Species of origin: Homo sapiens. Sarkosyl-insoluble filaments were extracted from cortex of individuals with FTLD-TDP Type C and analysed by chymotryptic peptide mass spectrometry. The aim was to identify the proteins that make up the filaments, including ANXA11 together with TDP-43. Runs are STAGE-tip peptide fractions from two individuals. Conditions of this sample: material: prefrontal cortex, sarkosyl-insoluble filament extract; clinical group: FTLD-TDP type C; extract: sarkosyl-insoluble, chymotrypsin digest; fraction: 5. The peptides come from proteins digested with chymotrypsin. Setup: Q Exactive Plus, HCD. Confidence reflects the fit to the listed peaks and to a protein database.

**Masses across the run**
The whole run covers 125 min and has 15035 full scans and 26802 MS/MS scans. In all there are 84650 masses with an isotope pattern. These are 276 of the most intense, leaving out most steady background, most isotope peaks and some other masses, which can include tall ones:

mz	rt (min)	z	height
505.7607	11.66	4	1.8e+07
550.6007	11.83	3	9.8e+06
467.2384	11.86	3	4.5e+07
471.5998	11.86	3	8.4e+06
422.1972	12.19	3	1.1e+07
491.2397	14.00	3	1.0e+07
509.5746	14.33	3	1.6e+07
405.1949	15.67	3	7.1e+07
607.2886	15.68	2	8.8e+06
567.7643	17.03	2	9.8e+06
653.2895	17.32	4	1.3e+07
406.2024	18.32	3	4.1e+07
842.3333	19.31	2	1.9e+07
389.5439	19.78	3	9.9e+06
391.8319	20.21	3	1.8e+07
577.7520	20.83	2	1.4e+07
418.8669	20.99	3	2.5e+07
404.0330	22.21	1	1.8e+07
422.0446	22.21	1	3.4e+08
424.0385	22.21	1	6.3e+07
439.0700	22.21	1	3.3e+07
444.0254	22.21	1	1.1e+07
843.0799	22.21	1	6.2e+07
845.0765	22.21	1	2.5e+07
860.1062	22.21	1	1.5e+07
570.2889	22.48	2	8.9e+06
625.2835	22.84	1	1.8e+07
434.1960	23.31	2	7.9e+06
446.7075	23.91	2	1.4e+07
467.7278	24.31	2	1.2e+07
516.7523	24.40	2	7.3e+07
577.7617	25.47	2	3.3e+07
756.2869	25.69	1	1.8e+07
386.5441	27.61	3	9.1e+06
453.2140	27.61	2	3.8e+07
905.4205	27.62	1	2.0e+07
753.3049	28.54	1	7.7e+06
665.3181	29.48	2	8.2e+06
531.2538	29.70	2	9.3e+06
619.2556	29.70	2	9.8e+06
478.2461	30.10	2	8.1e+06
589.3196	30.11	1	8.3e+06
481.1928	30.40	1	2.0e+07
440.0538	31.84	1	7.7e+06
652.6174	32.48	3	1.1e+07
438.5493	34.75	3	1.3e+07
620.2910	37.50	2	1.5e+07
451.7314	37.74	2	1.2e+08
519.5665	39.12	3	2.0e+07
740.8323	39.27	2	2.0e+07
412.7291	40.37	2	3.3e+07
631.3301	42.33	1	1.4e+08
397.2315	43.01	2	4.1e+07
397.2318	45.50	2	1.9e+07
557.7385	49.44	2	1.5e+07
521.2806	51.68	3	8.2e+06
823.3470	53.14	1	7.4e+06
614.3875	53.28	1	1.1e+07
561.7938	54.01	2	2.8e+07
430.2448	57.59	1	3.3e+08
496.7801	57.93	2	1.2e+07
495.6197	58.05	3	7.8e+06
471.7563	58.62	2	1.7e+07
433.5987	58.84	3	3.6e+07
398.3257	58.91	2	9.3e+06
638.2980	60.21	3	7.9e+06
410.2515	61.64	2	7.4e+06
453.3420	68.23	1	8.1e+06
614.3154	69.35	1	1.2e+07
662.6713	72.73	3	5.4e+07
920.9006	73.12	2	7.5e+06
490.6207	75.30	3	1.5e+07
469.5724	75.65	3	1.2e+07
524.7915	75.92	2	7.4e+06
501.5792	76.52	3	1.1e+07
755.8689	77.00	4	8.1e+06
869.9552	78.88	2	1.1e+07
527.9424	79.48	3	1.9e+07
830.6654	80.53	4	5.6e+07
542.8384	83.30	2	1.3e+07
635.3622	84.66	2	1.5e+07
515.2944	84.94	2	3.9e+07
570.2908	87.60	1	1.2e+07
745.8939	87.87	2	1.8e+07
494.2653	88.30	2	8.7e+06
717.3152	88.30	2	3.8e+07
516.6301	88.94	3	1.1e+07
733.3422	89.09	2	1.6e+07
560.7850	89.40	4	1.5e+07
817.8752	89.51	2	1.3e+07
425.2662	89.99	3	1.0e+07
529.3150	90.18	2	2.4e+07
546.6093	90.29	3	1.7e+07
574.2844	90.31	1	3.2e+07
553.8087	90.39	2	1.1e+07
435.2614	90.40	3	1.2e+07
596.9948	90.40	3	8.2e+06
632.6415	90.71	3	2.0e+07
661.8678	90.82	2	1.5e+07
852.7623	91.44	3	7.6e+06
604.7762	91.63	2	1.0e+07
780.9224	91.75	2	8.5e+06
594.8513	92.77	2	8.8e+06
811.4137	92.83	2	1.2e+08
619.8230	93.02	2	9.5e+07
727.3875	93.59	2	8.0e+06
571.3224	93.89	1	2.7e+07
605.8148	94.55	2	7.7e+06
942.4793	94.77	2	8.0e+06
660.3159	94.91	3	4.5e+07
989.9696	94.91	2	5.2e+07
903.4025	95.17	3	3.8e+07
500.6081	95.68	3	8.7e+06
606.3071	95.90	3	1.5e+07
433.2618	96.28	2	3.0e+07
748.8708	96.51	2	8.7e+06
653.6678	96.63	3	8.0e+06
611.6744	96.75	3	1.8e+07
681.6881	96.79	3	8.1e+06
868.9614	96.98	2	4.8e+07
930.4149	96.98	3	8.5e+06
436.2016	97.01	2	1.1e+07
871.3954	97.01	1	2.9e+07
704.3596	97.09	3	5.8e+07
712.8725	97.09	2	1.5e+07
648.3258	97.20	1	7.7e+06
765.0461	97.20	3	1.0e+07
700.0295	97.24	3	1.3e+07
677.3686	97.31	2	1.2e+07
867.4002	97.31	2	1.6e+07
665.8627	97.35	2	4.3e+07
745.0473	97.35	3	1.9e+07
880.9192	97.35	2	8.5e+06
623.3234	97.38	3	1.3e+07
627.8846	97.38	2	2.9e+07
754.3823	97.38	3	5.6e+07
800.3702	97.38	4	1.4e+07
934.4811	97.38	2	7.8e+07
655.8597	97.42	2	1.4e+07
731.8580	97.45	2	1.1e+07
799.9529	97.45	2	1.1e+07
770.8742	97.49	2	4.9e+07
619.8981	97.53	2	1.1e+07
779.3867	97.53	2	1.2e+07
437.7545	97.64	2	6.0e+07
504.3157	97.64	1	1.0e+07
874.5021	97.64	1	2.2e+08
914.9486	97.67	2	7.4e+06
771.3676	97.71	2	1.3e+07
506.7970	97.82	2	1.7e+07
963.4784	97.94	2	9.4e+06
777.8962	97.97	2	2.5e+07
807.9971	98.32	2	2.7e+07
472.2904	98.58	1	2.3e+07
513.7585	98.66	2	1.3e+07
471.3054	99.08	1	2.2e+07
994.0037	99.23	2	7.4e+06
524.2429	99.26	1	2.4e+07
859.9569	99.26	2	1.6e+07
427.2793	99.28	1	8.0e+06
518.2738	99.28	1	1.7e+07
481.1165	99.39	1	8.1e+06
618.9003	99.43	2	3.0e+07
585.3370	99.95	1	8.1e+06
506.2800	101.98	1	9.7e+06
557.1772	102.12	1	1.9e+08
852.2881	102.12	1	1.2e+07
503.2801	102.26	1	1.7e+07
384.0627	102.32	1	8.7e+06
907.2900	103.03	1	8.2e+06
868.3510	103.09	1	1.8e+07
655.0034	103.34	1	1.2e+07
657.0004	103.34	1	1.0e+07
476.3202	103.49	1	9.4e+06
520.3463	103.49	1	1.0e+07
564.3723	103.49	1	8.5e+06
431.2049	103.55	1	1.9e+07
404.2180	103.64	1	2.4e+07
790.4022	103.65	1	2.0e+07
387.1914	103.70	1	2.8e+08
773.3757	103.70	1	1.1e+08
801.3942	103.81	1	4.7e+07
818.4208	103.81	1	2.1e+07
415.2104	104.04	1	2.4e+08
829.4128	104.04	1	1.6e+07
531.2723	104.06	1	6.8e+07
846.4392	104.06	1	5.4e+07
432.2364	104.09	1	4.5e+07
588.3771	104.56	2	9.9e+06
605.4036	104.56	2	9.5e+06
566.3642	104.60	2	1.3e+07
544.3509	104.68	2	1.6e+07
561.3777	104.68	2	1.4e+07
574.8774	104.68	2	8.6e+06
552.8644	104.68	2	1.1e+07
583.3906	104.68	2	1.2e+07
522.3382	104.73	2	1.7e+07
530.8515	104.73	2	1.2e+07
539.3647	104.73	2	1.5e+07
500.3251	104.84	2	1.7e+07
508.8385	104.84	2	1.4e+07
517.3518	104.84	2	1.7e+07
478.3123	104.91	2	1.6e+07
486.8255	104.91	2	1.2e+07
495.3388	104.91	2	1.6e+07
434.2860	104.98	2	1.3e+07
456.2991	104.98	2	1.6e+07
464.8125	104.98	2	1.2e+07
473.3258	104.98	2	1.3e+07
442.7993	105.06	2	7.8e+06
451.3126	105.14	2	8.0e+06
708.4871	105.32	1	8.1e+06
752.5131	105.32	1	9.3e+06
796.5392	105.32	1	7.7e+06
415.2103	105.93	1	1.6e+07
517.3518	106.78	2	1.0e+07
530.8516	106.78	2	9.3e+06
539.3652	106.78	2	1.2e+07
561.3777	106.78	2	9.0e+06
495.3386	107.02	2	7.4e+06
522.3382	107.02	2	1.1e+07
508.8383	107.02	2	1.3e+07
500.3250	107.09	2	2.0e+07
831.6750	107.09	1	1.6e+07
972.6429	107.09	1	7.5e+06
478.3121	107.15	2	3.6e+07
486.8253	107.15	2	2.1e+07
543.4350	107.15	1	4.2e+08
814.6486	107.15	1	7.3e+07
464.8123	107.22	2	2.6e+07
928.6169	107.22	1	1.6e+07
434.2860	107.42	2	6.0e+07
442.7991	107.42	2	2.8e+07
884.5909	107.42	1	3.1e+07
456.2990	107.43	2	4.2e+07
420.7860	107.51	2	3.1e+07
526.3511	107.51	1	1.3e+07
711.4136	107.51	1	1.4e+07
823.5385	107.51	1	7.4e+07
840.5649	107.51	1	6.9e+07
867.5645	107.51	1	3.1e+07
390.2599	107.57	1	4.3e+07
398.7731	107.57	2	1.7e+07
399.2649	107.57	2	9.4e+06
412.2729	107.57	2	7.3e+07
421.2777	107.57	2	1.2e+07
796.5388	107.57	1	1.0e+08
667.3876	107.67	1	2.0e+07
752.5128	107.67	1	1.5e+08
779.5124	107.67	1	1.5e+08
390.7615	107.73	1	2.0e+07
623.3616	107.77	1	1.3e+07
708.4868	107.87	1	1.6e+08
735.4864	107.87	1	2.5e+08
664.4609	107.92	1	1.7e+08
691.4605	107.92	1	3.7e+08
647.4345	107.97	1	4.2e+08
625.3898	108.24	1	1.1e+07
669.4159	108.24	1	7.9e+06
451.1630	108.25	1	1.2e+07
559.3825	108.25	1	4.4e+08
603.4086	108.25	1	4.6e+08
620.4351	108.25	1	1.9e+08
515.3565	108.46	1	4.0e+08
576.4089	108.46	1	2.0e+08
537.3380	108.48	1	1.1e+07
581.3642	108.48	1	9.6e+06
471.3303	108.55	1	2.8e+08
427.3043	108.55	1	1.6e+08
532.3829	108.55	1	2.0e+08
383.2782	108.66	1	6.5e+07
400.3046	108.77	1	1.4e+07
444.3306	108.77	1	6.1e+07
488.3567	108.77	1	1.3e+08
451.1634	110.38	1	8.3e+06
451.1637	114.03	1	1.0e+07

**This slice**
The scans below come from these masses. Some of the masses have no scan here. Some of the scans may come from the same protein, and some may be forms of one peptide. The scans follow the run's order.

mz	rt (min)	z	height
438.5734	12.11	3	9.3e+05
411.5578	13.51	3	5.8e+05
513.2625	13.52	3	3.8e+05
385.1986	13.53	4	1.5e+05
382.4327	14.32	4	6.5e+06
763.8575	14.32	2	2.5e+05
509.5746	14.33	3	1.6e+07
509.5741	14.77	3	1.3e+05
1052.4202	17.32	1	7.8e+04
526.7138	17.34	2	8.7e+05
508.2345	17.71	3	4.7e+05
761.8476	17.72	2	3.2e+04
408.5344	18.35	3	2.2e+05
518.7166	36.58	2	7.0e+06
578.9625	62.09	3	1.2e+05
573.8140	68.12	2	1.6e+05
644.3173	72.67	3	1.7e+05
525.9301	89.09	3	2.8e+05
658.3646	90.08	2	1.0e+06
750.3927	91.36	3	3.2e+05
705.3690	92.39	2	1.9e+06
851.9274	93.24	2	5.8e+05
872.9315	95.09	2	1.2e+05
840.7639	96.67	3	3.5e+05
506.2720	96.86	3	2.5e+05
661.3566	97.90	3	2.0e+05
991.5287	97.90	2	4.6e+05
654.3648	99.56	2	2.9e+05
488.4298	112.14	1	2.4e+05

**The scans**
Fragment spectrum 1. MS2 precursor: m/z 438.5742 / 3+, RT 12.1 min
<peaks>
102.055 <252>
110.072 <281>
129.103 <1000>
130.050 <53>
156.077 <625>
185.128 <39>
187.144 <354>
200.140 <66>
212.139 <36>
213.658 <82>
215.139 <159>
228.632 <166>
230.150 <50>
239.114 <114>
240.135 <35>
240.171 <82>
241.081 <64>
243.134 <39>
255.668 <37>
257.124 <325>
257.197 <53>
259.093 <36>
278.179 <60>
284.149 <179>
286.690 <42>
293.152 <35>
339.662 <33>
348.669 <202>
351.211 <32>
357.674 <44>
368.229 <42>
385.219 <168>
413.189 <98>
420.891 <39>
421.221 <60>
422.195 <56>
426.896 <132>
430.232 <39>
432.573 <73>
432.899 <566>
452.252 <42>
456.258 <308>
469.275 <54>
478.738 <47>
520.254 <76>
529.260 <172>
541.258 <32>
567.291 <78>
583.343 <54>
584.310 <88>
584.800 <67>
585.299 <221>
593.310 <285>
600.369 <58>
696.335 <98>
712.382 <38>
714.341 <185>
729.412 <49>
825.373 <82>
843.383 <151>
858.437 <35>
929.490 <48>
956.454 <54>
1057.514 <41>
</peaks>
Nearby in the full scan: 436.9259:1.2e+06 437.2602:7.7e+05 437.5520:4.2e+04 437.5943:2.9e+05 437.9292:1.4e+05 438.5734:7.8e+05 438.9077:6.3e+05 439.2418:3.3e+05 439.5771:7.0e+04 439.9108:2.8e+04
Peak identities: 102.055 = imm(E); 110.072 = imm(H); 129.103 = b2++; 156.077 = y1+; 187.144 = int. TL-CO; 200.140 = int. AK; 212.139 = int. KT-H2O; 215.139 = int. TL; 228.632 = y4++; 230.150 = int. KT; 239.114 = y2-H2O+; 240.171 = b2-NH3+; 241.081 = int. EE-H2O; 243.134 = int. LE; 257.124 = y2+; 257.197 = b2+; 259.093 = int. EE; 284.149 = y5-H2O++; 293.152 = y5++; 348.669 = y6-H2O++; 357.674 = y6++; 385.219 = y3+; 413.189 = y7-H2O++; 421.221 = b7-NH3++; 422.195 = y7++; 430.232 = int. EAKT; 432.573 = prec-H2O+++; 432.899 = prec-NH3+++; 456.258 = y4+; 478.738 = y8++; 520.254 = y9-H2O++; 529.260 = y9++; 567.291 = y5-H2O+; 583.343 = b5-NH3+; 584.310 = y10-H2O++; 584.800 = y10-NH3++; 585.299 = y5+; 593.310 = y10++; 600.369 = b5+; 696.335 = y6-H2O+; 712.382 = b6-NH3+; 714.341 = y6+; 729.412 = b6+; 825.373 = y7-H2O+; 843.383 = y7+; 929.490 = b8+; 956.454 = y8+; 1057.514 = y9+
Match: KKTLEEEAKTH (99%)
Source protein: Myosin-9 (MYH9, P35579)

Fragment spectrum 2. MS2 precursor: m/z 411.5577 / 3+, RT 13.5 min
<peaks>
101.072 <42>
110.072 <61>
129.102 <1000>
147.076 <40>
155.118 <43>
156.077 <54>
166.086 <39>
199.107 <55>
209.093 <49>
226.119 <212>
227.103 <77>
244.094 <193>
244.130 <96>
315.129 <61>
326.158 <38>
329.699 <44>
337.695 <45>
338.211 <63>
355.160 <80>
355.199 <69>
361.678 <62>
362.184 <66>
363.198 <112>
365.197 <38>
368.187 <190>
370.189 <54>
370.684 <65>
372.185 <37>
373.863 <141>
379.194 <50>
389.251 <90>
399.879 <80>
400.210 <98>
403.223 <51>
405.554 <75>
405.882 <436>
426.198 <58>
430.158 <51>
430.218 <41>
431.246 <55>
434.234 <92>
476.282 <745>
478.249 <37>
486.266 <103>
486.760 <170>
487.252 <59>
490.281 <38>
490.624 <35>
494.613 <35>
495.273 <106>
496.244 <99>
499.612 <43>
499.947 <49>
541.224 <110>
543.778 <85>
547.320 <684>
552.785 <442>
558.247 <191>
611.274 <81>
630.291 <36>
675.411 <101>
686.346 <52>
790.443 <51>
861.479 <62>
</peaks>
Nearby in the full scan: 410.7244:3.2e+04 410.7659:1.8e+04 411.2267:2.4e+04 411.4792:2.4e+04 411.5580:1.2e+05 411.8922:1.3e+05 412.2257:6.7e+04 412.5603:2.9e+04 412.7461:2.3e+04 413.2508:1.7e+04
Peak identities: 101.072 = imm(Q); 226.119 = b2-H2O+; 227.103 = b2-NH3+; 244.094 = int. DQ; 244.130 = b2+; 315.129 = int. DQA; 329.699 = y6-NH3++; 338.211 = y6++; 355.160 = b3-NH3+; 370.189 = b7-H2O++; 370.684 = b7-NH3++; 372.185 = b3+; 379.194 = b7++; 389.251 = y3+; 405.554 = prec-H2O+++; 405.882 = prec-NH3+++; 426.198 = b4-NH3+; 430.158 = int. DQAD; 431.246 = y8++; 476.282 = y4+; 486.266 = y9-H2O++; 486.760 = y9-NH3++; 495.273 = y9++; 541.224 = b5-NH3+; 543.778 = y10-H2O++; 547.320 = y5+; 552.785 = y10++; 558.247 = b5+; 675.411 = y6+; 686.346 = b6+; 790.443 = y7+; 861.479 = y8+
Match: KDQADKASTRL (99%)
Source protein: Myosin-9 (MYH9, P35579)

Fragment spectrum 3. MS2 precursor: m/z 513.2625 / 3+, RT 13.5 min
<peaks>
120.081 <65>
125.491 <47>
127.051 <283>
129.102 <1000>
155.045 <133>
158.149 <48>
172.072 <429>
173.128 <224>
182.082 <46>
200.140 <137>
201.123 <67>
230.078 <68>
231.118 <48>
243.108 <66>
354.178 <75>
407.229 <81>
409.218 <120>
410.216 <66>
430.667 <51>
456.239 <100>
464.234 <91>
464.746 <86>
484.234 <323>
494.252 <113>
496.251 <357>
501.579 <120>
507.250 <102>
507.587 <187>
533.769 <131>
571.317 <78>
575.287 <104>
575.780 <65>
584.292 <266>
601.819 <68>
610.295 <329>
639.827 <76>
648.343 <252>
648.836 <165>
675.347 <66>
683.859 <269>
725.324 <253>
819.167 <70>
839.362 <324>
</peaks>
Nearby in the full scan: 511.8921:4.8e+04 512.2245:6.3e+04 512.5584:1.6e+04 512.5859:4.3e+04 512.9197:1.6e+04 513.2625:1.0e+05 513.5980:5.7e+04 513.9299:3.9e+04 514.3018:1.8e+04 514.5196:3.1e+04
Peak identities: 120.081 = imm(F); 155.045 = b2-NH3+; 172.072 = b2+; 173.128 = int. TV-CO; 200.140 = int. AK; 201.123 = int. TV; 230.078 = int. ND; 243.108 = b3+; 354.178 = b4-NH3+; 407.229 = b8++; 409.218 = y3+; 456.239 = b9-NH3++; 464.746 = b9++; 484.234 = y8++; 494.252 = y13+++; 496.251 = y4+; 507.250 = prec-H2O+++; 507.587 = prec-NH3+++; 533.769 = y9++; 571.317 = b6+; 575.287 = y10-H2O++; 575.780 = y10-NH3++; 584.292 = y10++; 610.295 = y5+; 639.827 = y11-NH3++; 648.343 = y11++; 675.347 = y12-NH3++; 683.859 = y12++; 725.324 = y6+; 839.362 = y7+
Match: GNAKTVKNDNSSRF (99%)
Source protein: Myosin-9 (MYH9, P35579) (or a close relative)

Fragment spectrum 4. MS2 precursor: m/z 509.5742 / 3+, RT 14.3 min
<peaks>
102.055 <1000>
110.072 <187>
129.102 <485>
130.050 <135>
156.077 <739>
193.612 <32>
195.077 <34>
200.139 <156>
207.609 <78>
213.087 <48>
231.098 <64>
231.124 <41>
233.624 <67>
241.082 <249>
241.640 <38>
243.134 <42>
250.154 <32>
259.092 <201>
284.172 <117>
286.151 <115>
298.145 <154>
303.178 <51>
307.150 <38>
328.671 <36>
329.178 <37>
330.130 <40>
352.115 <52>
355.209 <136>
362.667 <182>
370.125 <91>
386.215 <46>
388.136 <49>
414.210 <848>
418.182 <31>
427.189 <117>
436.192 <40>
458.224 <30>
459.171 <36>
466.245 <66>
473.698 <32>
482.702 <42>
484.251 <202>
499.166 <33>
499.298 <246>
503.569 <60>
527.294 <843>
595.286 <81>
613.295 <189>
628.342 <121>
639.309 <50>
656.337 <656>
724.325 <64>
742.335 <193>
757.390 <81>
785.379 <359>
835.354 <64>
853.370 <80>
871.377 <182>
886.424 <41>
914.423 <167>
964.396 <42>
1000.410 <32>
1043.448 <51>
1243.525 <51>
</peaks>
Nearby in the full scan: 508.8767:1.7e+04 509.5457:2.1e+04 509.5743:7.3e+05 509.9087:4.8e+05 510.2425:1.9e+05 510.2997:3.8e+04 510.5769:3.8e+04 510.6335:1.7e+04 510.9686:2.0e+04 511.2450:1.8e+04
Peak identities: 102.055 = imm(E); 110.072 = imm(H); 156.077 = y1+; 200.139 = int. AK; 207.609 = b3++; 231.098 = int. EE-CO; 233.624 = y4-H2O++; 241.082 = int. EE-H2O; 243.134 = int. LE; 259.092 = int. EE; 284.172 = y2+; 286.151 = b2+; 298.145 = y5-H2O++; 307.150 = y5++; 328.671 = b5++; 330.130 = int. EEA; 355.209 = y3+; 362.667 = y6-H2O++; 370.125 = int. EEE-H2O; 386.215 = a3+; 388.136 = int. EEE; 414.210 = b3+; 427.189 = y7-H2O++; 436.192 = y7++; 458.224 = int. EEAK; 459.171 = int. EEEA; 466.245 = y4-H2O+; 484.251 = y4+; 499.298 = a4+; 503.569 = prec-H2O+++; 527.294 = b4+; 595.286 = y5-H2O+; 613.295 = y5+; 628.342 = a5+; 639.309 = b5-NH3+; 656.337 = b5+; 724.325 = y6-H2O+; 742.335 = y6+; 785.379 = b6+; 853.370 = y7-H2O+; 871.377 = y7+; 886.424 = a7+; 914.423 = b7+
Match: REQLEEEEEAKH (99%)
Source protein: Myosin-9 (MYH9, P35579)

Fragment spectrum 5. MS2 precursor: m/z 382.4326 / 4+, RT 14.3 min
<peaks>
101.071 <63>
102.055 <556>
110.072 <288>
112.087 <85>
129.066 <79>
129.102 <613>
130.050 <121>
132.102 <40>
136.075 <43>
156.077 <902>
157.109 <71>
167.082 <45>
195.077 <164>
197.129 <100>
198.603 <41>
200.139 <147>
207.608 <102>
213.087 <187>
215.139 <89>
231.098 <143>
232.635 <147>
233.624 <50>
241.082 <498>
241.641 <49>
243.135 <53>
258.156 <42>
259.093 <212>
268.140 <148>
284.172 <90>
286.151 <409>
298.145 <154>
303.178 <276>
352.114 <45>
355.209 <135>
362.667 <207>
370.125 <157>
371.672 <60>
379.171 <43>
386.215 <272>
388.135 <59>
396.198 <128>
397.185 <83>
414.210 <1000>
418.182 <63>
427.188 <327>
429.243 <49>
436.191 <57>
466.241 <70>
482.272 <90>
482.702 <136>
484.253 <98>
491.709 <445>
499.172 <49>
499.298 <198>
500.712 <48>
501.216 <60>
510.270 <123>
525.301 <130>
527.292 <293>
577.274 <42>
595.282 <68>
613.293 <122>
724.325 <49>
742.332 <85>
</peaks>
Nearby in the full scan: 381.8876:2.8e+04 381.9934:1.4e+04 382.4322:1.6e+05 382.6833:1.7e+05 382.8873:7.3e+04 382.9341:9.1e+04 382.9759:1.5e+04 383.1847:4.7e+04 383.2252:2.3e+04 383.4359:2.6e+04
The same neutral mass as scan 4, at another charge and at about the same time. The peaks in common include that scan's b4+, y1+, y2+, y3+, y4+, y5+, y6+ and y7++.
Peak identities: 101.071 = imm(Q); 102.055 = imm(E); 110.072 = imm(H); 112.087 = imm(R-NH3); 156.077 = y1+; 198.603 = b3-H2O++; 200.139 = int. AK; 207.608 = b3++; 215.139 = int. LE-CO; 231.098 = int. EE-CO; 233.624 = y4-H2O++; 241.082 = int. EE-H2O; 243.135 = int. LE; 258.156 = a2+; 259.093 = int. EE; 268.140 = b2-H2O+; 284.172 = y2+; 286.151 = b2+; 298.145 = y5-H2O++; 355.209 = y3+; 362.667 = y6-H2O++; 370.125 = int. EEE-H2O; 371.672 = y6++; 386.215 = a3+; 388.135 = int. EEE; 396.198 = b3-H2O+; 397.185 = b3-NH3+; 414.210 = b3+; 427.188 = y7-H2O++; 436.191 = y7++; 466.241 = y4-H2O+; 484.253 = y4+; 491.709 = y8-H2O++; 499.298 = a4+; 500.712 = y8++; 501.216 = int. LEEE; 510.270 = b4-NH3+; 527.292 = b4+; 595.282 = y5-H2O+; 613.293 = y5+; 724.325 = y6-H2O+; 742.332 = y6+
Match: REQLEEEEEAKH (99%)
Source protein: Myosin-9 (MYH9, P35579)

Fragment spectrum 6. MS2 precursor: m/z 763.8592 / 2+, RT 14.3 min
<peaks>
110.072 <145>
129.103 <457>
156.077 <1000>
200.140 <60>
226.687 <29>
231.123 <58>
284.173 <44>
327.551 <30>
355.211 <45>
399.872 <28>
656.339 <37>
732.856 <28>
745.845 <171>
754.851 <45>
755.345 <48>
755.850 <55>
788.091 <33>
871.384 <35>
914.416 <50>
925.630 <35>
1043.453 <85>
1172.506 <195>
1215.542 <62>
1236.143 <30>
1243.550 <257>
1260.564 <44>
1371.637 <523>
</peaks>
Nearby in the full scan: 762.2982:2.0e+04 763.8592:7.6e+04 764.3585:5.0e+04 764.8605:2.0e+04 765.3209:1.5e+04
The same neutral mass as scan 5, at another charge and at about the same time. Recurring here: scan 5's y1+, y2+ and y3+.
Peak identities: 110.072 = imm(H); 156.077 = y1+; 200.140 = int. AK; 284.173 = y2+; 355.211 = y3+; 656.339 = b5+; 754.851 = prec-H2O++; 755.345 = prec-NH3++; 755.850 = prec-NH3++ iso1; 871.384 = y7+; 914.416 = b7+; 1043.453 = b8+; 1172.506 = b9+; 1243.550 = b10+; 1371.637 = b11+
Match: REQLEEEEEAKH (99%)
Source protein: Myosin-9 (MYH9, P35579)

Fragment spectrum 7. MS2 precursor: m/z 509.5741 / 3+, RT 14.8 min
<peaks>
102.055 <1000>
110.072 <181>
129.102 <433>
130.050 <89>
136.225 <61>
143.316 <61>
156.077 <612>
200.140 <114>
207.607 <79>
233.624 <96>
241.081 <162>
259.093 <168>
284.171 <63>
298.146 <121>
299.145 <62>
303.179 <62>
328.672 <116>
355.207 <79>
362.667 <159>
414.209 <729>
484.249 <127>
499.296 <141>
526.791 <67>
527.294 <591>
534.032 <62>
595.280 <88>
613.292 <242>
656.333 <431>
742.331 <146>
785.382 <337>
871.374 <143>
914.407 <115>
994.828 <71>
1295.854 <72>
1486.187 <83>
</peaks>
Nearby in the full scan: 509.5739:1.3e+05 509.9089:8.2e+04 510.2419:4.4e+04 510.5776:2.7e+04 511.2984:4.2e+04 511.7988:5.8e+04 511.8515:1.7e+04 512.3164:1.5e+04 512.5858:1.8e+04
Same precursor as scan 4. The peaks in common include scan 4's b7+, y1+, y2+, y3+, y4+, y5+, y6+ and y7+.
Peak identities: 102.055 = imm(E); 110.072 = imm(H); 156.077 = y1+; 200.140 = int. AK; 207.607 = b3++; 233.624 = y4-H2O++; 241.081 = int. EE-H2O; 259.093 = int. EE; 284.171 = y2+; 298.146 = y5-H2O++; 328.672 = b5++; 355.207 = y3+; 362.667 = y6-H2O++; 414.209 = b3+; 484.249 = y4+; 499.296 = a4+; 527.294 = b4+; 595.280 = y5-H2O+; 613.292 = y5+; 656.333 = b5+; 742.331 = y6+; 785.382 = b6+; 871.374 = y7+; 914.407 = b7+
Match: REQLEEEEEAKH (99%)
Source protein: Myosin-9 (MYH9, P35579)

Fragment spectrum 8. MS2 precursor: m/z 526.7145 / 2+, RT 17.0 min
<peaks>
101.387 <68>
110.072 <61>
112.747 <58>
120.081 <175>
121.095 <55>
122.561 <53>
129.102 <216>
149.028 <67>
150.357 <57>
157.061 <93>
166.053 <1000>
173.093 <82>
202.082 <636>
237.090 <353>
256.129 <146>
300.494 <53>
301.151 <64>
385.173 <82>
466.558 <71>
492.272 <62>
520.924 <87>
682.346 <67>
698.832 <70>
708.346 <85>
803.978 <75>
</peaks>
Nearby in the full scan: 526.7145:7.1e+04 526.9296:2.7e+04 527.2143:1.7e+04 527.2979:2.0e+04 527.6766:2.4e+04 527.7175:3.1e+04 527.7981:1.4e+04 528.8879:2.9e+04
Peak identities: 166.053 = y1+; 173.093 = y2-CH4SO+; 202.082 = b2+; 237.090 = y2+; 301.151 = b3+
Match: SNVEEADAAM(+15.99) (80%)
Source protein: Heterogeneous nuclear ribonucleoprotein A0 (HNRNPA0, Q13151), if the peptide is right

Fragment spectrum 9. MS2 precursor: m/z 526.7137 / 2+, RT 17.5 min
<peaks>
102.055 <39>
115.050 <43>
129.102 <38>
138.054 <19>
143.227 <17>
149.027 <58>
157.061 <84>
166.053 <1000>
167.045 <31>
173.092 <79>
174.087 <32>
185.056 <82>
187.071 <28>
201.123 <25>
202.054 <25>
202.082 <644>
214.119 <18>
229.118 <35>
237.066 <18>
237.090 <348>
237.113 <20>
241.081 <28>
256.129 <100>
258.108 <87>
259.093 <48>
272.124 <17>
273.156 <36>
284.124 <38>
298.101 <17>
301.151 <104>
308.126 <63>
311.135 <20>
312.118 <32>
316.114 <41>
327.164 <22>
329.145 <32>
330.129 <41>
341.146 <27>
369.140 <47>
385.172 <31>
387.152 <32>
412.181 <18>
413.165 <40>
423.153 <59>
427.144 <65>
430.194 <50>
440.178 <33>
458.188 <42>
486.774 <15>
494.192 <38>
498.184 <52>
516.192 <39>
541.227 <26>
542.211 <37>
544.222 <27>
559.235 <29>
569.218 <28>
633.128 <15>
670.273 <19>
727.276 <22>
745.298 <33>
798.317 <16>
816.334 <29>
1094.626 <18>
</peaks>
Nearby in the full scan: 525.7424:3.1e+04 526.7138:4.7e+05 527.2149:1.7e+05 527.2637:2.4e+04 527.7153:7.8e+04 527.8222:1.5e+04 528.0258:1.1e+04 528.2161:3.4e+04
Peak identities: 102.055 = imm(E); 166.053 = y1+; 173.092 = y2-CH4SO+; 174.087 = a2+; 185.056 = b2-NH3+; 187.071 = int. AD; 201.123 = int. VE-CO; 202.082 = b2+; 214.119 = int. NV; 229.118 = int. VE; 237.090 = y2+; 241.081 = int. EE-H2O; 258.108 = int. ADA; 259.093 = int. EE; 273.156 = a3+; 284.124 = b3-NH3+; 298.101 = int. EAD-H2O; 301.151 = b3+; 308.126 = y3+; 312.118 = int. EEA-H2O; 316.114 = int. EAD; 329.145 = int. ADAA; 330.129 = int. EEA; 387.152 = int. EADA; 412.181 = b4-H2O+; 413.165 = b4-NH3+; 423.153 = y4+; 430.194 = b4+; 494.192 = y5+; 541.227 = b5-H2O+; 542.211 = b5-NH3+; 559.235 = b5+; 745.298 = b7+; 816.334 = b8+
Match: SNVEEADAAM(+15.99) (99%)
Source protein: Heterogeneous nuclear ribonucleoprotein A0 (HNRNPA0, Q13151)

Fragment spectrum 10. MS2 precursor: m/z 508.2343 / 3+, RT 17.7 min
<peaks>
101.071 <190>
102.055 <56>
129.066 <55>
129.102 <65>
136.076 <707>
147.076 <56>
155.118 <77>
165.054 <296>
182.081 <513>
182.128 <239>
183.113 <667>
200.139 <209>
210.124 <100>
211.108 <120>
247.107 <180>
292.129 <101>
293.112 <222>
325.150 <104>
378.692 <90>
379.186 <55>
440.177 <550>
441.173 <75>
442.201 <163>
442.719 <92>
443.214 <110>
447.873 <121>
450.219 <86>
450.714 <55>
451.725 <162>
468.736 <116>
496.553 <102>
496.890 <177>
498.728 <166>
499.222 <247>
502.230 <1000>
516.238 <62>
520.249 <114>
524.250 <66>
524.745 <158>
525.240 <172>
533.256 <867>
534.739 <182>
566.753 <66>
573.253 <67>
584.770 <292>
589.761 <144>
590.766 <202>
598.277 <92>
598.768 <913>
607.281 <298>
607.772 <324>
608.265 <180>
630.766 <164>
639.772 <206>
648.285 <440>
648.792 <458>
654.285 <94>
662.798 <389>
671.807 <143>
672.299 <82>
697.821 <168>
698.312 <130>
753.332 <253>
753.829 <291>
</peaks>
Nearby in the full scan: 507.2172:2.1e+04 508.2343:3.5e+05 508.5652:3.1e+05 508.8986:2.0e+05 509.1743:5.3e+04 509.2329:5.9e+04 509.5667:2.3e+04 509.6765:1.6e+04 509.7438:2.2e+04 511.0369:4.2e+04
Peak identities: 101.071 = a1+; 102.055 = imm(E); 136.076 = imm(Y); 182.081 = y1+; 200.139 = a2+; 210.124 = b2-H2O+; 211.108 = b2-NH3+; 292.129 = y2-H2O+; 293.112 = y2-NH3+; 325.150 = b3-H2O+; 440.177 = b4-H2O+; 450.219 = b7++; 468.736 = y7++; 498.728 = b8-NH3++; 502.230 = prec-H2O+++; 524.250 = y8-H2O++; 524.745 = y8-NH3++; 533.256 = y8++; 590.766 = y9++; 598.277 = b10-H2O++; 598.768 = b10-NH3++; 607.281 = b10++; 639.772 = y10-NH3++; 648.285 = y10++; 648.792 = y10++ iso1; 662.798 = b11-NH3++; 697.821 = y11++
Match: QVDDERRNAEQY (99%)
Source protein: Myosin-9 (MYH9, P35579)

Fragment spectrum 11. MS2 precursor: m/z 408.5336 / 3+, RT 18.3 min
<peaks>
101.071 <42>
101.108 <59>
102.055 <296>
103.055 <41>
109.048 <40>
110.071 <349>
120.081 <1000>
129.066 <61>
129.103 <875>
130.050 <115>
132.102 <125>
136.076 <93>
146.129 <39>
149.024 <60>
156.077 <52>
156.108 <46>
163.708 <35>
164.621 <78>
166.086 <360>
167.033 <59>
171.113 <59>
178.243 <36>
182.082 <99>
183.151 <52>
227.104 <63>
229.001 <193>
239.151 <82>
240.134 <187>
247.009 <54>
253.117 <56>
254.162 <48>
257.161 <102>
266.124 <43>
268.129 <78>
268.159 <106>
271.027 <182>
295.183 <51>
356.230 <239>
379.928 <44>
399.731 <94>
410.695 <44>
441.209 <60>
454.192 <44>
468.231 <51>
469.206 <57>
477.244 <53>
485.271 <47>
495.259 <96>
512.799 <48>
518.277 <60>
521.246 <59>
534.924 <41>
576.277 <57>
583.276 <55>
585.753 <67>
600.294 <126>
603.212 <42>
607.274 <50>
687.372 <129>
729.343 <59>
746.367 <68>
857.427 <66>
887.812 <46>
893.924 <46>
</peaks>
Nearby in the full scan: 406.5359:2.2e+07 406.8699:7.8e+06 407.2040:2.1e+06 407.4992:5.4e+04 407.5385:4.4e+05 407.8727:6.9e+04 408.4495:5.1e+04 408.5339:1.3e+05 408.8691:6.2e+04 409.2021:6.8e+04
Peak identities: 101.071 = imm(Q); 101.108 = a1+; 102.055 = imm(E); 120.081 = b2-H2O++; 166.086 = y1+; 239.151 = b2-H2O+; 240.134 = b2-NH3+; 253.117 = y2+; 257.161 = b2+; 356.230 = b3+; 477.244 = y4-H2O+; 485.271 = b4+; 495.259 = y4+; 521.246 = b9-NH3++; 583.276 = b5-NH3+; 600.294 = b5+; 607.274 = y5-NH3+; 729.343 = b6+; 857.427 = b7+
Match: KQVEDEKNSF (99%)
Source protein: Myosin-9 (MYH9, P35579)

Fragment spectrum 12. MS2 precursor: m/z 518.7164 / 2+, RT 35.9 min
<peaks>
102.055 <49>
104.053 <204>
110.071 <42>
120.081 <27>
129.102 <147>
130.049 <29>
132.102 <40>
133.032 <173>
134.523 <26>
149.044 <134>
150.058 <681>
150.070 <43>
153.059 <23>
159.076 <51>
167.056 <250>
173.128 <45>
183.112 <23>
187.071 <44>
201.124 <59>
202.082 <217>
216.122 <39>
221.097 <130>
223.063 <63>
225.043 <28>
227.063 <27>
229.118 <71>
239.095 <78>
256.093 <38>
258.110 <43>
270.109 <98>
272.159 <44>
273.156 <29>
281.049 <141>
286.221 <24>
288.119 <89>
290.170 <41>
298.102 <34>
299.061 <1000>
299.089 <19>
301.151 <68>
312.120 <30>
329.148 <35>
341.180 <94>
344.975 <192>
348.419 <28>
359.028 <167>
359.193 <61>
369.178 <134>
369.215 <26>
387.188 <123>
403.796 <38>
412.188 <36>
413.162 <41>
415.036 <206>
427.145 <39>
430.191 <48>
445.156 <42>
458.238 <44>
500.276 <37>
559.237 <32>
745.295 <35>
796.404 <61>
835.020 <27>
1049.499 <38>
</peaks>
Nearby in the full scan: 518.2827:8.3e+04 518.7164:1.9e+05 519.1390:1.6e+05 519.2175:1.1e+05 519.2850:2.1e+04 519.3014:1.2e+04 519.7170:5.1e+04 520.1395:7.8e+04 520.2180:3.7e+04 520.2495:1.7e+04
Relative to scan 9, this peptide measures about 15.99 Da lighter. Recurring here: scan 9's b2+, b3+, b4+, b5+ and b7+. Moved by the same mass: that scan's y1+ to 150.058, y2+ to 221.097.
Peak identities: 102.055 = imm(E); 104.053 = imm(M); 150.058 = y1+; 202.082 = b2+; 221.097 = y2+; 258.110 = int. ADA; 273.156 = a3+; 301.151 = b3+; 329.148 = int. ADAA; 412.188 = b4-H2O+; 413.162 = b4-NH3+; 430.191 = b4+; 445.156 = int. EEAD; 559.237 = b5+; 745.295 = b7+
Match: SNVEEADAAM (99%)
Source protein: Heterogeneous nuclear ribonucleoprotein A0 (HNRNPA0, Q13151)

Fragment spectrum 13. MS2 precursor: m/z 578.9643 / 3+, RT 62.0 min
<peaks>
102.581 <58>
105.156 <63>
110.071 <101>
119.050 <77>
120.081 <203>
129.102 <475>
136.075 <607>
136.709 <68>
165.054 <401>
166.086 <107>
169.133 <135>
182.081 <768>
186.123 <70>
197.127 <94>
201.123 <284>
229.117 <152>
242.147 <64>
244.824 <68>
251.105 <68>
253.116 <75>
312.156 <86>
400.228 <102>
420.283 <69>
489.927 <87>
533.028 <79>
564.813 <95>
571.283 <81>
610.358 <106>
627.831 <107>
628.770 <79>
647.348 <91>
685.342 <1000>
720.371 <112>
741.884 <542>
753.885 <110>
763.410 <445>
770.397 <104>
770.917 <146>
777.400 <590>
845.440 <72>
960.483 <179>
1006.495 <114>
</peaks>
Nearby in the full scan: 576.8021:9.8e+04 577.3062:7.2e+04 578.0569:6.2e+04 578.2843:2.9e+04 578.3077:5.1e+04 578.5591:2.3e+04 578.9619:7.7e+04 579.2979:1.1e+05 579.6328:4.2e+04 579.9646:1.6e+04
Peak identities: 136.075 = imm(Y); 182.081 = y1+; 201.123 = a2+; 229.117 = b2+; 253.116 = y2+; 627.831 = b11++; 685.342 = b12++; 741.884 = b13++; 753.885 = y13++; 777.400 = b14++
Match: DIEVNTRRAQADLAY (90%)
Source protein: Flotillin-1 (FLOT1, O75955)

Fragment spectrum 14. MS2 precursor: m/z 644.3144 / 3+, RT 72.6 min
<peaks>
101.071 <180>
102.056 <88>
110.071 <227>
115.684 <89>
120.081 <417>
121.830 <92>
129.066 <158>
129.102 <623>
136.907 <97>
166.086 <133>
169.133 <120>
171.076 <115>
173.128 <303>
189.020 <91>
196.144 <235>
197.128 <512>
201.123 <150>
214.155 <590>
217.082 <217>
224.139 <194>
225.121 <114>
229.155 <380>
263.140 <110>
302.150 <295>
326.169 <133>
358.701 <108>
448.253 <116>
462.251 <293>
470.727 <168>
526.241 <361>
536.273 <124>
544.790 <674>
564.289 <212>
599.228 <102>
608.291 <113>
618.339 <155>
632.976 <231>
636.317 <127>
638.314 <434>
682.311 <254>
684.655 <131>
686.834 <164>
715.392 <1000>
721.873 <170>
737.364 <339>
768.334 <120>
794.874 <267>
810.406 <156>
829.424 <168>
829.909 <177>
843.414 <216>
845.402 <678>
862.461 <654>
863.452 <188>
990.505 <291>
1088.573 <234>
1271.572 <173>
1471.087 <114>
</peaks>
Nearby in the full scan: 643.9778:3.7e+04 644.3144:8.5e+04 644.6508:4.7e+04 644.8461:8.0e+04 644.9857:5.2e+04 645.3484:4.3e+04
Peak identities: 101.071 = a1+; 110.071 = imm(H); 120.081 = imm(F); 214.155 = a2+; 217.082 = int. TD; 224.139 = b2-H2O+; 225.121 = b2-NH3+; 326.169 = b3-NH3+; 526.241 = b10-H2O++; 564.289 = y9++; 618.339 = y5+; 636.317 = y11++; 638.314 = prec-H2O+++; 686.834 = y12++; 715.392 = y6+; 737.364 = y13++; 794.874 = y14++; 845.402 = y15++; 862.461 = y7+; 990.505 = y8+
Match: QITDTTGSHQFPAMQRL (99%)
Source protein: GTP-binding protein Di-Ras2 (DIRAS2, Q96HU8) (or a close relative)

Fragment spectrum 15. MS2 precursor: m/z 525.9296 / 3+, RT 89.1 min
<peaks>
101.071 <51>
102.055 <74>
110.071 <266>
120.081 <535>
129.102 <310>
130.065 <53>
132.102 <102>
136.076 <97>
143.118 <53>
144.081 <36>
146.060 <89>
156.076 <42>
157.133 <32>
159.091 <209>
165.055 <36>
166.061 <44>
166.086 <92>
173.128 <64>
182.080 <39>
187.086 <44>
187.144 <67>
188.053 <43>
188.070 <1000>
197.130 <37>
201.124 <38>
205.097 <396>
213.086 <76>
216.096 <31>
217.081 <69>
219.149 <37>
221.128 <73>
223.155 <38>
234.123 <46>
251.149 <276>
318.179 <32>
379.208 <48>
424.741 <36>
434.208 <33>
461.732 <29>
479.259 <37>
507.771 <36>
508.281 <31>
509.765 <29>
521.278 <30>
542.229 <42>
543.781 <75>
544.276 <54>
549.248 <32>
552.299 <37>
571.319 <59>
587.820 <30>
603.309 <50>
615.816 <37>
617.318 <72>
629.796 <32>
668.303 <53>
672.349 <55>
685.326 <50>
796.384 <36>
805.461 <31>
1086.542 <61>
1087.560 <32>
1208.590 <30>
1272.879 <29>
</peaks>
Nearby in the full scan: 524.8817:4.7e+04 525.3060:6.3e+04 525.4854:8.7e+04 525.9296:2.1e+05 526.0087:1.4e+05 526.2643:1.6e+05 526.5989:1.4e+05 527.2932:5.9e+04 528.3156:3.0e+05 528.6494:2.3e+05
Peak identities: 101.071 = imm(Q); 102.055 = imm(E); 110.071 = imm(H); 120.081 = imm(F); 159.091 = imm(W); 187.086 = y1-H2O+; 205.097 = y1+; 223.155 = a2+; 251.149 = b2+; 318.179 = y2+; 379.208 = b3+; 629.796 = b11++; 668.303 = b6+; 796.384 = b7+
Match: LHQSSDKFVSELW (99%)
Source protein: Myosin-9 (MYH9, P35579)

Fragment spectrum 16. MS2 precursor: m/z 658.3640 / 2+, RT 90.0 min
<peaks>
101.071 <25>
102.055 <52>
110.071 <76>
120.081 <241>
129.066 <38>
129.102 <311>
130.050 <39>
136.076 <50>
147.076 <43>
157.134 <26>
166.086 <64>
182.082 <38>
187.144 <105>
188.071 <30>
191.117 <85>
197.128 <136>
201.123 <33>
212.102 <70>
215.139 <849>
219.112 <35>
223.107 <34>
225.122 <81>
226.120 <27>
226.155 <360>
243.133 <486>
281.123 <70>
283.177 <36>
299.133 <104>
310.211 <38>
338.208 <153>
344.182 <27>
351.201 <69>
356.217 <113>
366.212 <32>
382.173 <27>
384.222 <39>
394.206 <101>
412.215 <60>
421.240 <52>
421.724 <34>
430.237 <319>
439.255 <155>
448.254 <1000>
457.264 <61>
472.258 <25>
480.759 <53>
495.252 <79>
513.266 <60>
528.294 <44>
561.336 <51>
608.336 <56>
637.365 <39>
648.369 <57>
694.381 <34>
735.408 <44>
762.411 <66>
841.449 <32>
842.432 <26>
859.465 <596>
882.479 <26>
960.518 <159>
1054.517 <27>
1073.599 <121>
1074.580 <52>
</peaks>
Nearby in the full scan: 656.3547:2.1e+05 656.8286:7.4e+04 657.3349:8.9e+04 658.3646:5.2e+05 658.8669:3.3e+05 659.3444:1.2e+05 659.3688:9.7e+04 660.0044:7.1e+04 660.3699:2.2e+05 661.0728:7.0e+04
Peak identities: 102.055 = a1+; 120.081 = imm(F); 166.086 = y1+; 201.123 = int. SI; 212.102 = int. PN; 215.139 = a2+; 223.107 = y2+; 225.122 = b2-H2O+; 226.155 = int. PK; 243.133 = b2+; 281.123 = int. PNS-H2O; 283.177 = int. PKG; 299.133 = int. PNS; 338.208 = b3-H2O+; 351.201 = y3+; 356.217 = b3+; 412.215 = int. PNSI; 421.724 = y8-NH3++; 430.237 = y8++; 439.255 = b4-H2O+; 448.254 = y4+; 457.264 = b4+; 480.759 = y9++; 528.294 = y10-H2O++; 561.336 = y5+; 637.365 = int. PNSIPK; 648.369 = y6+; 762.411 = y7+; 841.449 = y8-H2O+; 842.432 = y8-NH3+; 859.465 = y8+; 960.518 = y9+; 1073.599 = y10+
Match: EILTPNSIPKGF (99%)
Source protein: Myosin-9 (MYH9, P35579)

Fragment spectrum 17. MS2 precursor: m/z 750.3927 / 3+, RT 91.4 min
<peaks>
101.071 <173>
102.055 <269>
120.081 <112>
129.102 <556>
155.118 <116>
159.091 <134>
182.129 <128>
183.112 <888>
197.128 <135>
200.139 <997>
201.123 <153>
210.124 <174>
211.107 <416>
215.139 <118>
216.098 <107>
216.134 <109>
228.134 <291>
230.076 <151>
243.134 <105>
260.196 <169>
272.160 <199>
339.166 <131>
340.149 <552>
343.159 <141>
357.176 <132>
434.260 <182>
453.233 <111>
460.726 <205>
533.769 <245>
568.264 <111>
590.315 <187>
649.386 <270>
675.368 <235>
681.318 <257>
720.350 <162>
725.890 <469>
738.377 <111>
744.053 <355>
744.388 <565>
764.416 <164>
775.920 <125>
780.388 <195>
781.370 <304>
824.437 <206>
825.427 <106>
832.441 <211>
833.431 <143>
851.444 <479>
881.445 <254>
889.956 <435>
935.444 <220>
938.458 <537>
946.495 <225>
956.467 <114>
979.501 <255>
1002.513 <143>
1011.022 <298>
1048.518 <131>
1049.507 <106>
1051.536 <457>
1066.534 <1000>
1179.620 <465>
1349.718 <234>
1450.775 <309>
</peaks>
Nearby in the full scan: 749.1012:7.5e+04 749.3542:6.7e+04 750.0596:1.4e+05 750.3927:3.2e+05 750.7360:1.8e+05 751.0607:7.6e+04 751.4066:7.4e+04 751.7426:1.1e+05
Peak identities: 101.071 = a1+; 102.055 = imm(E); 183.112 = int. VT-H2O; 200.139 = a2+; 201.123 = int. VT; 210.124 = b2-H2O+; 211.107 = b2-NH3+; 215.139 = int. EL-CO; 216.098 = int. SQ; 216.134 = int. SK; 228.134 = b2+; 230.076 = int. DN; 243.134 = int. EL; 260.196 = y2+; 272.160 = int. TGL; 339.166 = b3-H2O+; 340.149 = b3-NH3+; 343.159 = int. LDN; 357.176 = b3+; 434.260 = y4+; 453.233 = b4-NH3+; 533.769 = y10++; 568.264 = b5-NH3+; 590.315 = y11++; 649.386 = y6+; 675.368 = y13++; 681.318 = b6-H2O+; 725.890 = y14++; 744.053 = prec-H2O+++; 744.388 = prec-NH3+++; 764.416 = y7+; 780.388 = b7-H2O+; 781.370 = b7-NH3+; 832.441 = y16++; 833.431 = y8-H2O+; 851.444 = y8+; 889.956 = y17++; 938.458 = b9-H2O+; 946.495 = y18++; 956.467 = b9+; 979.501 = y9+; 1002.513 = y19-NH3++; 1011.022 = y19++; 1048.518 = y10-H2O+; 1049.507 = y10-NH3+; 1051.536 = b10-H2O+; 1066.534 = y10+; 1179.620 = y11+; 1349.718 = y13+; 1450.775 = y14+
Match: QVELDNVTGLLSQSDSKSSKL with an M+1 precursor (99%)
Source protein: Myosin-9 (MYH9, P35579)

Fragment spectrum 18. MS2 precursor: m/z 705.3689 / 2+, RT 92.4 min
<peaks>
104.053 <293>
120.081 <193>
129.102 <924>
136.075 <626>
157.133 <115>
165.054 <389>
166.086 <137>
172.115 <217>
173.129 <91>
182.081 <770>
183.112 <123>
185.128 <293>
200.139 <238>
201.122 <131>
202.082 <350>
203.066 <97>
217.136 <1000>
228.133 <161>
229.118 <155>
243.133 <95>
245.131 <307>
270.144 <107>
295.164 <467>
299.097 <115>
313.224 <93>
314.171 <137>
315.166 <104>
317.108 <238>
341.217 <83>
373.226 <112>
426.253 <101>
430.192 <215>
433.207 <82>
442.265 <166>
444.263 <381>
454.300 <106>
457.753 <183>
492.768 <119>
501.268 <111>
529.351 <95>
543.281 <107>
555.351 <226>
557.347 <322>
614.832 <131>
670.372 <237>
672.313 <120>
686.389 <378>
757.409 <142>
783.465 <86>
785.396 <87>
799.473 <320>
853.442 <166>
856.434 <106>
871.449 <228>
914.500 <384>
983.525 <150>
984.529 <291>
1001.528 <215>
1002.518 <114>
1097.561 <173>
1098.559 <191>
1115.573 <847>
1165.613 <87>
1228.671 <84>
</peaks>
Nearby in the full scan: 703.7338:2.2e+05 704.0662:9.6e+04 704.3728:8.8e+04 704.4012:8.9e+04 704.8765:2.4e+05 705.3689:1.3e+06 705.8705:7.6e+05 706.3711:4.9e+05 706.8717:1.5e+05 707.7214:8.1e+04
Peak identities: 104.053 = imm(M); 136.075 = imm(Y); 157.133 = int. AL-CO; 182.081 = y1+; 185.128 = int. AL; 200.139 = int. KA; 201.122 = int. LD-CO; 202.082 = int. SN; 203.066 = int. DS; 217.136 = a2+; 228.133 = int. NL; 229.118 = int. LD; 243.133 = int. LE; 245.131 = b2+; 295.164 = y2+; 299.097 = int. DSN-H2O; 313.224 = int. IKA; 314.171 = int. ALE; 315.166 = int. SNL; 317.108 = int. DSN; 373.226 = b3+; 426.253 = b4-H2O+; 430.192 = int. LDSN; 442.265 = int. KALE; 444.263 = b4+; 457.753 = b8++; 501.268 = b9++; 529.351 = a5+; 557.347 = b5+; 614.832 = b11++; 686.389 = b6+; 799.473 = b7+; 914.500 = b8+; 983.525 = b9-H2O+; 1001.528 = b9+; 1097.561 = b10-H2O+; 1098.559 = b10-H2O+ iso1; 1115.573 = b10+; 1165.613 = y10+
Match: MIKALELDSNLY (99%)
Source protein: Myosin-9 (MYH9, P35579)

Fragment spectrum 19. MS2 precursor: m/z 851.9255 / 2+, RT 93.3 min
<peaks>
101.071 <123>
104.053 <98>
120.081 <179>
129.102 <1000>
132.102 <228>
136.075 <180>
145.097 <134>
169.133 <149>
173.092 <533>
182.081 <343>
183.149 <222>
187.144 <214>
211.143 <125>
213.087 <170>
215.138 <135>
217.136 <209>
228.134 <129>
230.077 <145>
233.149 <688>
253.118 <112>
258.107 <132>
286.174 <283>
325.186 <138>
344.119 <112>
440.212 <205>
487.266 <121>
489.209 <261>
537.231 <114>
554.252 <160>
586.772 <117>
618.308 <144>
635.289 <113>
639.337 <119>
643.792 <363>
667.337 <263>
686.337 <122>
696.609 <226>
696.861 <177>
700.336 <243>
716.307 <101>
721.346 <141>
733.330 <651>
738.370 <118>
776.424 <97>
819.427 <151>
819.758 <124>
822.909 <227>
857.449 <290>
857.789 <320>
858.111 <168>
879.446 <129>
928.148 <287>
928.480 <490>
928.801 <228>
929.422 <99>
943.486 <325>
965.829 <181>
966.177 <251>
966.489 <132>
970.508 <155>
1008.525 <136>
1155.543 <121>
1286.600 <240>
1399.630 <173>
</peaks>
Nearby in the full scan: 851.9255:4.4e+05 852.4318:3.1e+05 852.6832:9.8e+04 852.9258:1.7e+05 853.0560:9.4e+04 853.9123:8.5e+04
Peak identities: 104.053 = imm(M); 132.102 = y1+; 215.138 = y2-H2O+; 217.136 = a2+; 233.149 = y2+; 286.174 = y3-H2O+; 325.186 = int. PLN; 344.119 = int. NDN; 440.212 = int. DPLN; 487.266 = b4+; 489.209 = int. KNMD; 554.252 = int. PLNDN; 586.772 = b10++; 618.308 = b5+; 635.289 = b11-NH3++; 643.792 = b11++; 667.337 = int. PLNDNI; 700.336 = b12++; 716.307 = b6-NH3+; 721.346 = y13-NH3++; 733.330 = b6+; 943.486 = b8+; 970.508 = y9+; 1286.600 = b11+
Match: LMKNMDPLNDNIATL (99%)
Source protein: Myosin-9 (MYH9, P35579)

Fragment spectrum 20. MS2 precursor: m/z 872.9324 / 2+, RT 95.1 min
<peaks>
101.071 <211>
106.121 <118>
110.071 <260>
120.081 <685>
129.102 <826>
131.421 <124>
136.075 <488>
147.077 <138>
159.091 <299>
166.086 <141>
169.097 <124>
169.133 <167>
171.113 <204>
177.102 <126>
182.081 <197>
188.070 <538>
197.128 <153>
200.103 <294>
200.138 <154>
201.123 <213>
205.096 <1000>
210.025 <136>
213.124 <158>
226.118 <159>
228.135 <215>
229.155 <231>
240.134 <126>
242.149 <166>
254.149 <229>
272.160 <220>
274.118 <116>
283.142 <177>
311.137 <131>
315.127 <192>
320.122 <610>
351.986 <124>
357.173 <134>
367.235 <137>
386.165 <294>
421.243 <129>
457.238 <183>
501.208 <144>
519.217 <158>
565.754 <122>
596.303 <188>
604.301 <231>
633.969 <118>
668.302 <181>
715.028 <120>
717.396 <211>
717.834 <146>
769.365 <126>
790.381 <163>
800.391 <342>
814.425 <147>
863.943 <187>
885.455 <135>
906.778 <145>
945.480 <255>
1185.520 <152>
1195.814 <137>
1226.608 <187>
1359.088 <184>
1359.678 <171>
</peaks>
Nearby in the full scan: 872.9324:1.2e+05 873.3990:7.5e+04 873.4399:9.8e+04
Peak identities: 101.071 = imm(Q); 120.081 = imm(F); 159.091 = imm(W); 205.096 = y1+; 315.127 = int. QAD; 320.122 = y2+; 386.165 = int. AQAD; 457.238 = b4+; 501.208 = y4-H2O+; 519.217 = y4+; 596.303 = int. PLAQAD; 604.301 = b5+; 717.396 = b6+; 800.391 = y7+; 945.480 = b8+
Match: VDKNFINNPLAQADW (99%)
Source protein: Myosin-9 (MYH9, P35579)

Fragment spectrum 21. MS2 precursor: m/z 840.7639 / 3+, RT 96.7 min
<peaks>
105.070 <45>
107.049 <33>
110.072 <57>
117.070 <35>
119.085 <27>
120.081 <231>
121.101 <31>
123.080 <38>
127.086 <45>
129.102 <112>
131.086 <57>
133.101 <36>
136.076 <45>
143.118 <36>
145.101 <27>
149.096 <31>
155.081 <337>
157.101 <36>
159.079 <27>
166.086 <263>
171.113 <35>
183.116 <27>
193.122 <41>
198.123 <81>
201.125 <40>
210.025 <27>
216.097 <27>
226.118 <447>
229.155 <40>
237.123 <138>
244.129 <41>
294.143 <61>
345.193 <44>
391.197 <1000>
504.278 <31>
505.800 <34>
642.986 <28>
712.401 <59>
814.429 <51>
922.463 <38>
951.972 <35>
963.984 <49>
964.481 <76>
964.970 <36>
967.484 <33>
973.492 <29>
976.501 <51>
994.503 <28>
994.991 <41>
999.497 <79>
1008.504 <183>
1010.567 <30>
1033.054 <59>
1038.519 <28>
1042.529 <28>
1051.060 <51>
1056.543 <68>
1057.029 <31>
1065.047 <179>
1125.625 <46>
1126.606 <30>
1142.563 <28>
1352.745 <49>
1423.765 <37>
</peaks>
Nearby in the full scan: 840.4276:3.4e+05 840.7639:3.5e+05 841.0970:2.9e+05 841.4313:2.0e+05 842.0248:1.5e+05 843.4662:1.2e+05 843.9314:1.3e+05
Peak identities: 120.081 = imm(F); 127.086 = int. PG-CO; 143.118 = int. IG-CO; 155.081 = int. PG; 166.086 = y1+; 171.113 = int. IG; 226.118 = b2-H2O+; 237.123 = y2+; 244.129 = b2+; 294.143 = y3+; 391.197 = y4+; 504.278 = y5+; 505.800 = b9++; 712.401 = b13++; 814.429 = b15++; 922.463 = b17++; 963.984 = b18-H2O++; 964.481 = b18-NH3++; 999.497 = b19-H2O++; 1008.504 = b19++; 1056.543 = b20-NH3++; 1065.047 = b20++; 1125.625 = b10+; 1352.745 = b12+; 1423.765 = b13+
Match: KDVDRIIGLDQVAGM(+15.99)SETALPGAF with an M+1 precursor (99%)
Source protein: Myosin-9 (MYH9, P35579)

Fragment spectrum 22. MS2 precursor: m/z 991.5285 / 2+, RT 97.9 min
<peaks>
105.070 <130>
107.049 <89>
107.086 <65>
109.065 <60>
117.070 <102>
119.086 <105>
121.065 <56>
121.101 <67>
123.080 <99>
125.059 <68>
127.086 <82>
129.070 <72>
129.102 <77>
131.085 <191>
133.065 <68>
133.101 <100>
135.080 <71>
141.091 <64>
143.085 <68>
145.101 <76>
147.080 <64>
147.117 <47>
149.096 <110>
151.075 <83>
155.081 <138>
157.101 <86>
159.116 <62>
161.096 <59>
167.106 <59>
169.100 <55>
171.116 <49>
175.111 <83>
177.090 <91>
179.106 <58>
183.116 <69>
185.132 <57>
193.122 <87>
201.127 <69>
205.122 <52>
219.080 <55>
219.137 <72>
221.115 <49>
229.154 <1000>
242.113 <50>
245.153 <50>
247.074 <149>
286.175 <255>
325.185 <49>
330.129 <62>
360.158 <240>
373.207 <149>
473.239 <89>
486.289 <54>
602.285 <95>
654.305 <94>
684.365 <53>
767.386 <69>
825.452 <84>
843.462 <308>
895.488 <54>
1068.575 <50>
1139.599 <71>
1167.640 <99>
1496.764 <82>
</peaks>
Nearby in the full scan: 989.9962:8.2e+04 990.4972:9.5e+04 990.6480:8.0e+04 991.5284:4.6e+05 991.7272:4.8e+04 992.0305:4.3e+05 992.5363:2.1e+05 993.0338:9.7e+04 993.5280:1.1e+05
Peak identities: 127.086 = int. GP-CO; 155.081 = int. GP; 219.080 = a2+; 229.154 = y2+; 242.113 = int. SGP; 247.074 = b2+; 286.175 = y3+; 325.185 = int. PQV; 330.129 = int. AEE; 360.158 = b3+; 373.207 = y4+; 473.239 = b4+; 486.289 = y5+; 602.285 = b5+; 654.305 = int. PQVAEE; 684.365 = b12++; 825.452 = b7-H2O+; 843.462 = b7+; 1068.575 = b9+; 1139.599 = y11+; 1167.640 = b10+; 1496.764 = b13+
Match: DMLLEKLPQVAEEISGPL (99%)
Source protein: Flotillin-1 (FLOT1, O75955)

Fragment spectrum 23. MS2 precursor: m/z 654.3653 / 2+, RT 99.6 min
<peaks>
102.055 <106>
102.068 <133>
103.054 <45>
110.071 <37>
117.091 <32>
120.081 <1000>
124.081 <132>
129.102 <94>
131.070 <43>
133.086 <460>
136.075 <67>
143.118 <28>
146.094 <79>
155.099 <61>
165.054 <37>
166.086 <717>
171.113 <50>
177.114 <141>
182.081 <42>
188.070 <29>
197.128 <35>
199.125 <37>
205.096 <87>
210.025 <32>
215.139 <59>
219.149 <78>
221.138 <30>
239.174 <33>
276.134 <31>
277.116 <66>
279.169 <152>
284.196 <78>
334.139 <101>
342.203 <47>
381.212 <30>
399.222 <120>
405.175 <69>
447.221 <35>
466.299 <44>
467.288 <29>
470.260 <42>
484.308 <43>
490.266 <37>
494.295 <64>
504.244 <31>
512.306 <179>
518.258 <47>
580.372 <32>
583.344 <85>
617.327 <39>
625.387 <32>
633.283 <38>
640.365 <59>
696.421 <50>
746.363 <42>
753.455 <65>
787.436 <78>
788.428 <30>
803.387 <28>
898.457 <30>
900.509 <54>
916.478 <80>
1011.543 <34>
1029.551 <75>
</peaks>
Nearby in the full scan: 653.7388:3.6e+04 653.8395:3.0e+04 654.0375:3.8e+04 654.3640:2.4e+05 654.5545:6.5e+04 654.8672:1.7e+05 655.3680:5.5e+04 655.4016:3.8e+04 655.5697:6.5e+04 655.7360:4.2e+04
Peak identities: 102.055 = imm(E); 120.081 = imm(F); 143.118 = a2+; 166.086 = y1+; 171.113 = b2+; 205.096 = int. GF; 276.134 = int. AGF; 277.116 = int. FE; 279.169 = y2+; 284.196 = b3+; 334.139 = int. GFE; 342.203 = int. ILD; 399.222 = int. GILD; 405.175 = int. AGFE; 447.221 = int. GFEI; 484.308 = a5+; 494.295 = b5-H2O+; 512.306 = b5+; 625.387 = b6+; 696.421 = b7+; 753.455 = b8+; 900.509 = b9+; 1011.543 = b10-H2O+; 1029.551 = b10+
Match: IGILDIAGFEIF (50%); or LGILDIAGFEIF (50%)
The I/L forms fit the peaks equally well.
Source protein: Myosin-9 (MYH9, P35579) (or a close relative)

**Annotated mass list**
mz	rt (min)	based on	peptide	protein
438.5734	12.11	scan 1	KKTLEEEAKTH	MYH9
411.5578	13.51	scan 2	KDQADKASTRL	MYH9
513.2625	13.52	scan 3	GNAKTVKNDNSSRF	MYH9 (or a close relative)
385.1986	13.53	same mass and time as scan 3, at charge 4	GNAKTVKNDNSSRF	MYH9 (or a close relative)
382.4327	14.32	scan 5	REQLEEEEEAKH	MYH9
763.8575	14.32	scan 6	REQLEEEEEAKH	MYH9
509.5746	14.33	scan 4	REQLEEEEEAKH	MYH9
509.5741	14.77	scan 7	REQLEEEEEAKH	MYH9
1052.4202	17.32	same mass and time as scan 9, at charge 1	SNVEEADAAM(+15.99)	HNRNPA0
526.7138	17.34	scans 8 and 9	SNVEEADAAM(+15.99)	HNRNPA0
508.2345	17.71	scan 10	QVDDERRNAEQY	MYH9
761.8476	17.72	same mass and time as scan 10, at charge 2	QVDDERRNAEQY	MYH9
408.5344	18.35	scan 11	KQVEDEKNSF	MYH9
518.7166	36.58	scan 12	SNVEEADAAM	HNRNPA0
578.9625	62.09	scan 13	DIEVNTRRAQADLAY	FLOT1
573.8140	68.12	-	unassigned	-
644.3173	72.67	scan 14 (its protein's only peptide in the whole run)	QITDTTGSHQFPAMQRL	DIRAS2 (or a close relative) (rests on one peptide)
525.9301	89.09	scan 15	LHQSSDKFVSELW	MYH9
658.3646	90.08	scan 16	EILTPNSIPKGF	MYH9
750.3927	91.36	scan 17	QVELDNVTGLLSQSDSKSSKL with an M+1 precursor	MYH9
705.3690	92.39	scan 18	MIKALELDSNLY	MYH9
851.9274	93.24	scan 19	LMKNMDPLNDNIATL	MYH9
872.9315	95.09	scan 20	VDKNFINNPLAQADW	MYH9
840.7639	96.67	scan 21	KDVDRIIGLDQVAGM(+15.99)SETALPGAF with an M+1 precursor	MYH9
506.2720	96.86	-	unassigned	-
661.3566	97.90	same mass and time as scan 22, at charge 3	DMLLEKLPQVAEEISGPL	FLOT1
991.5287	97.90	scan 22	DMLLEKLPQVAEEISGPL	FLOT1
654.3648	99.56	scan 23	IGILDIAGFEIF (I or L uncertain)	MYH9 (or a close relative)
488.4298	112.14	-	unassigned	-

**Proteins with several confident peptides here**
- Scans 1, 2, 3, 4, 5, 6, 7, 10, 11, 15, 16, 17, 18, 19, 20, 21 and 23: 14 peptides of Myosin-9 (MYH9, P35579). These scans cover residues 12-26, 222-235, 448-459, 585-636, 722-733, 743-754, 1173-1183, 1279-1299, 1332-1353 and 1850-1872 of its 1960 residues. 2 of the peptides could also come from a close relative.
- Scans 13 and 22: 2 peptides of Flotillin-1 (FLOT1, O75955). These scans cover residues 224-238 and 355-372 of its 427 residues.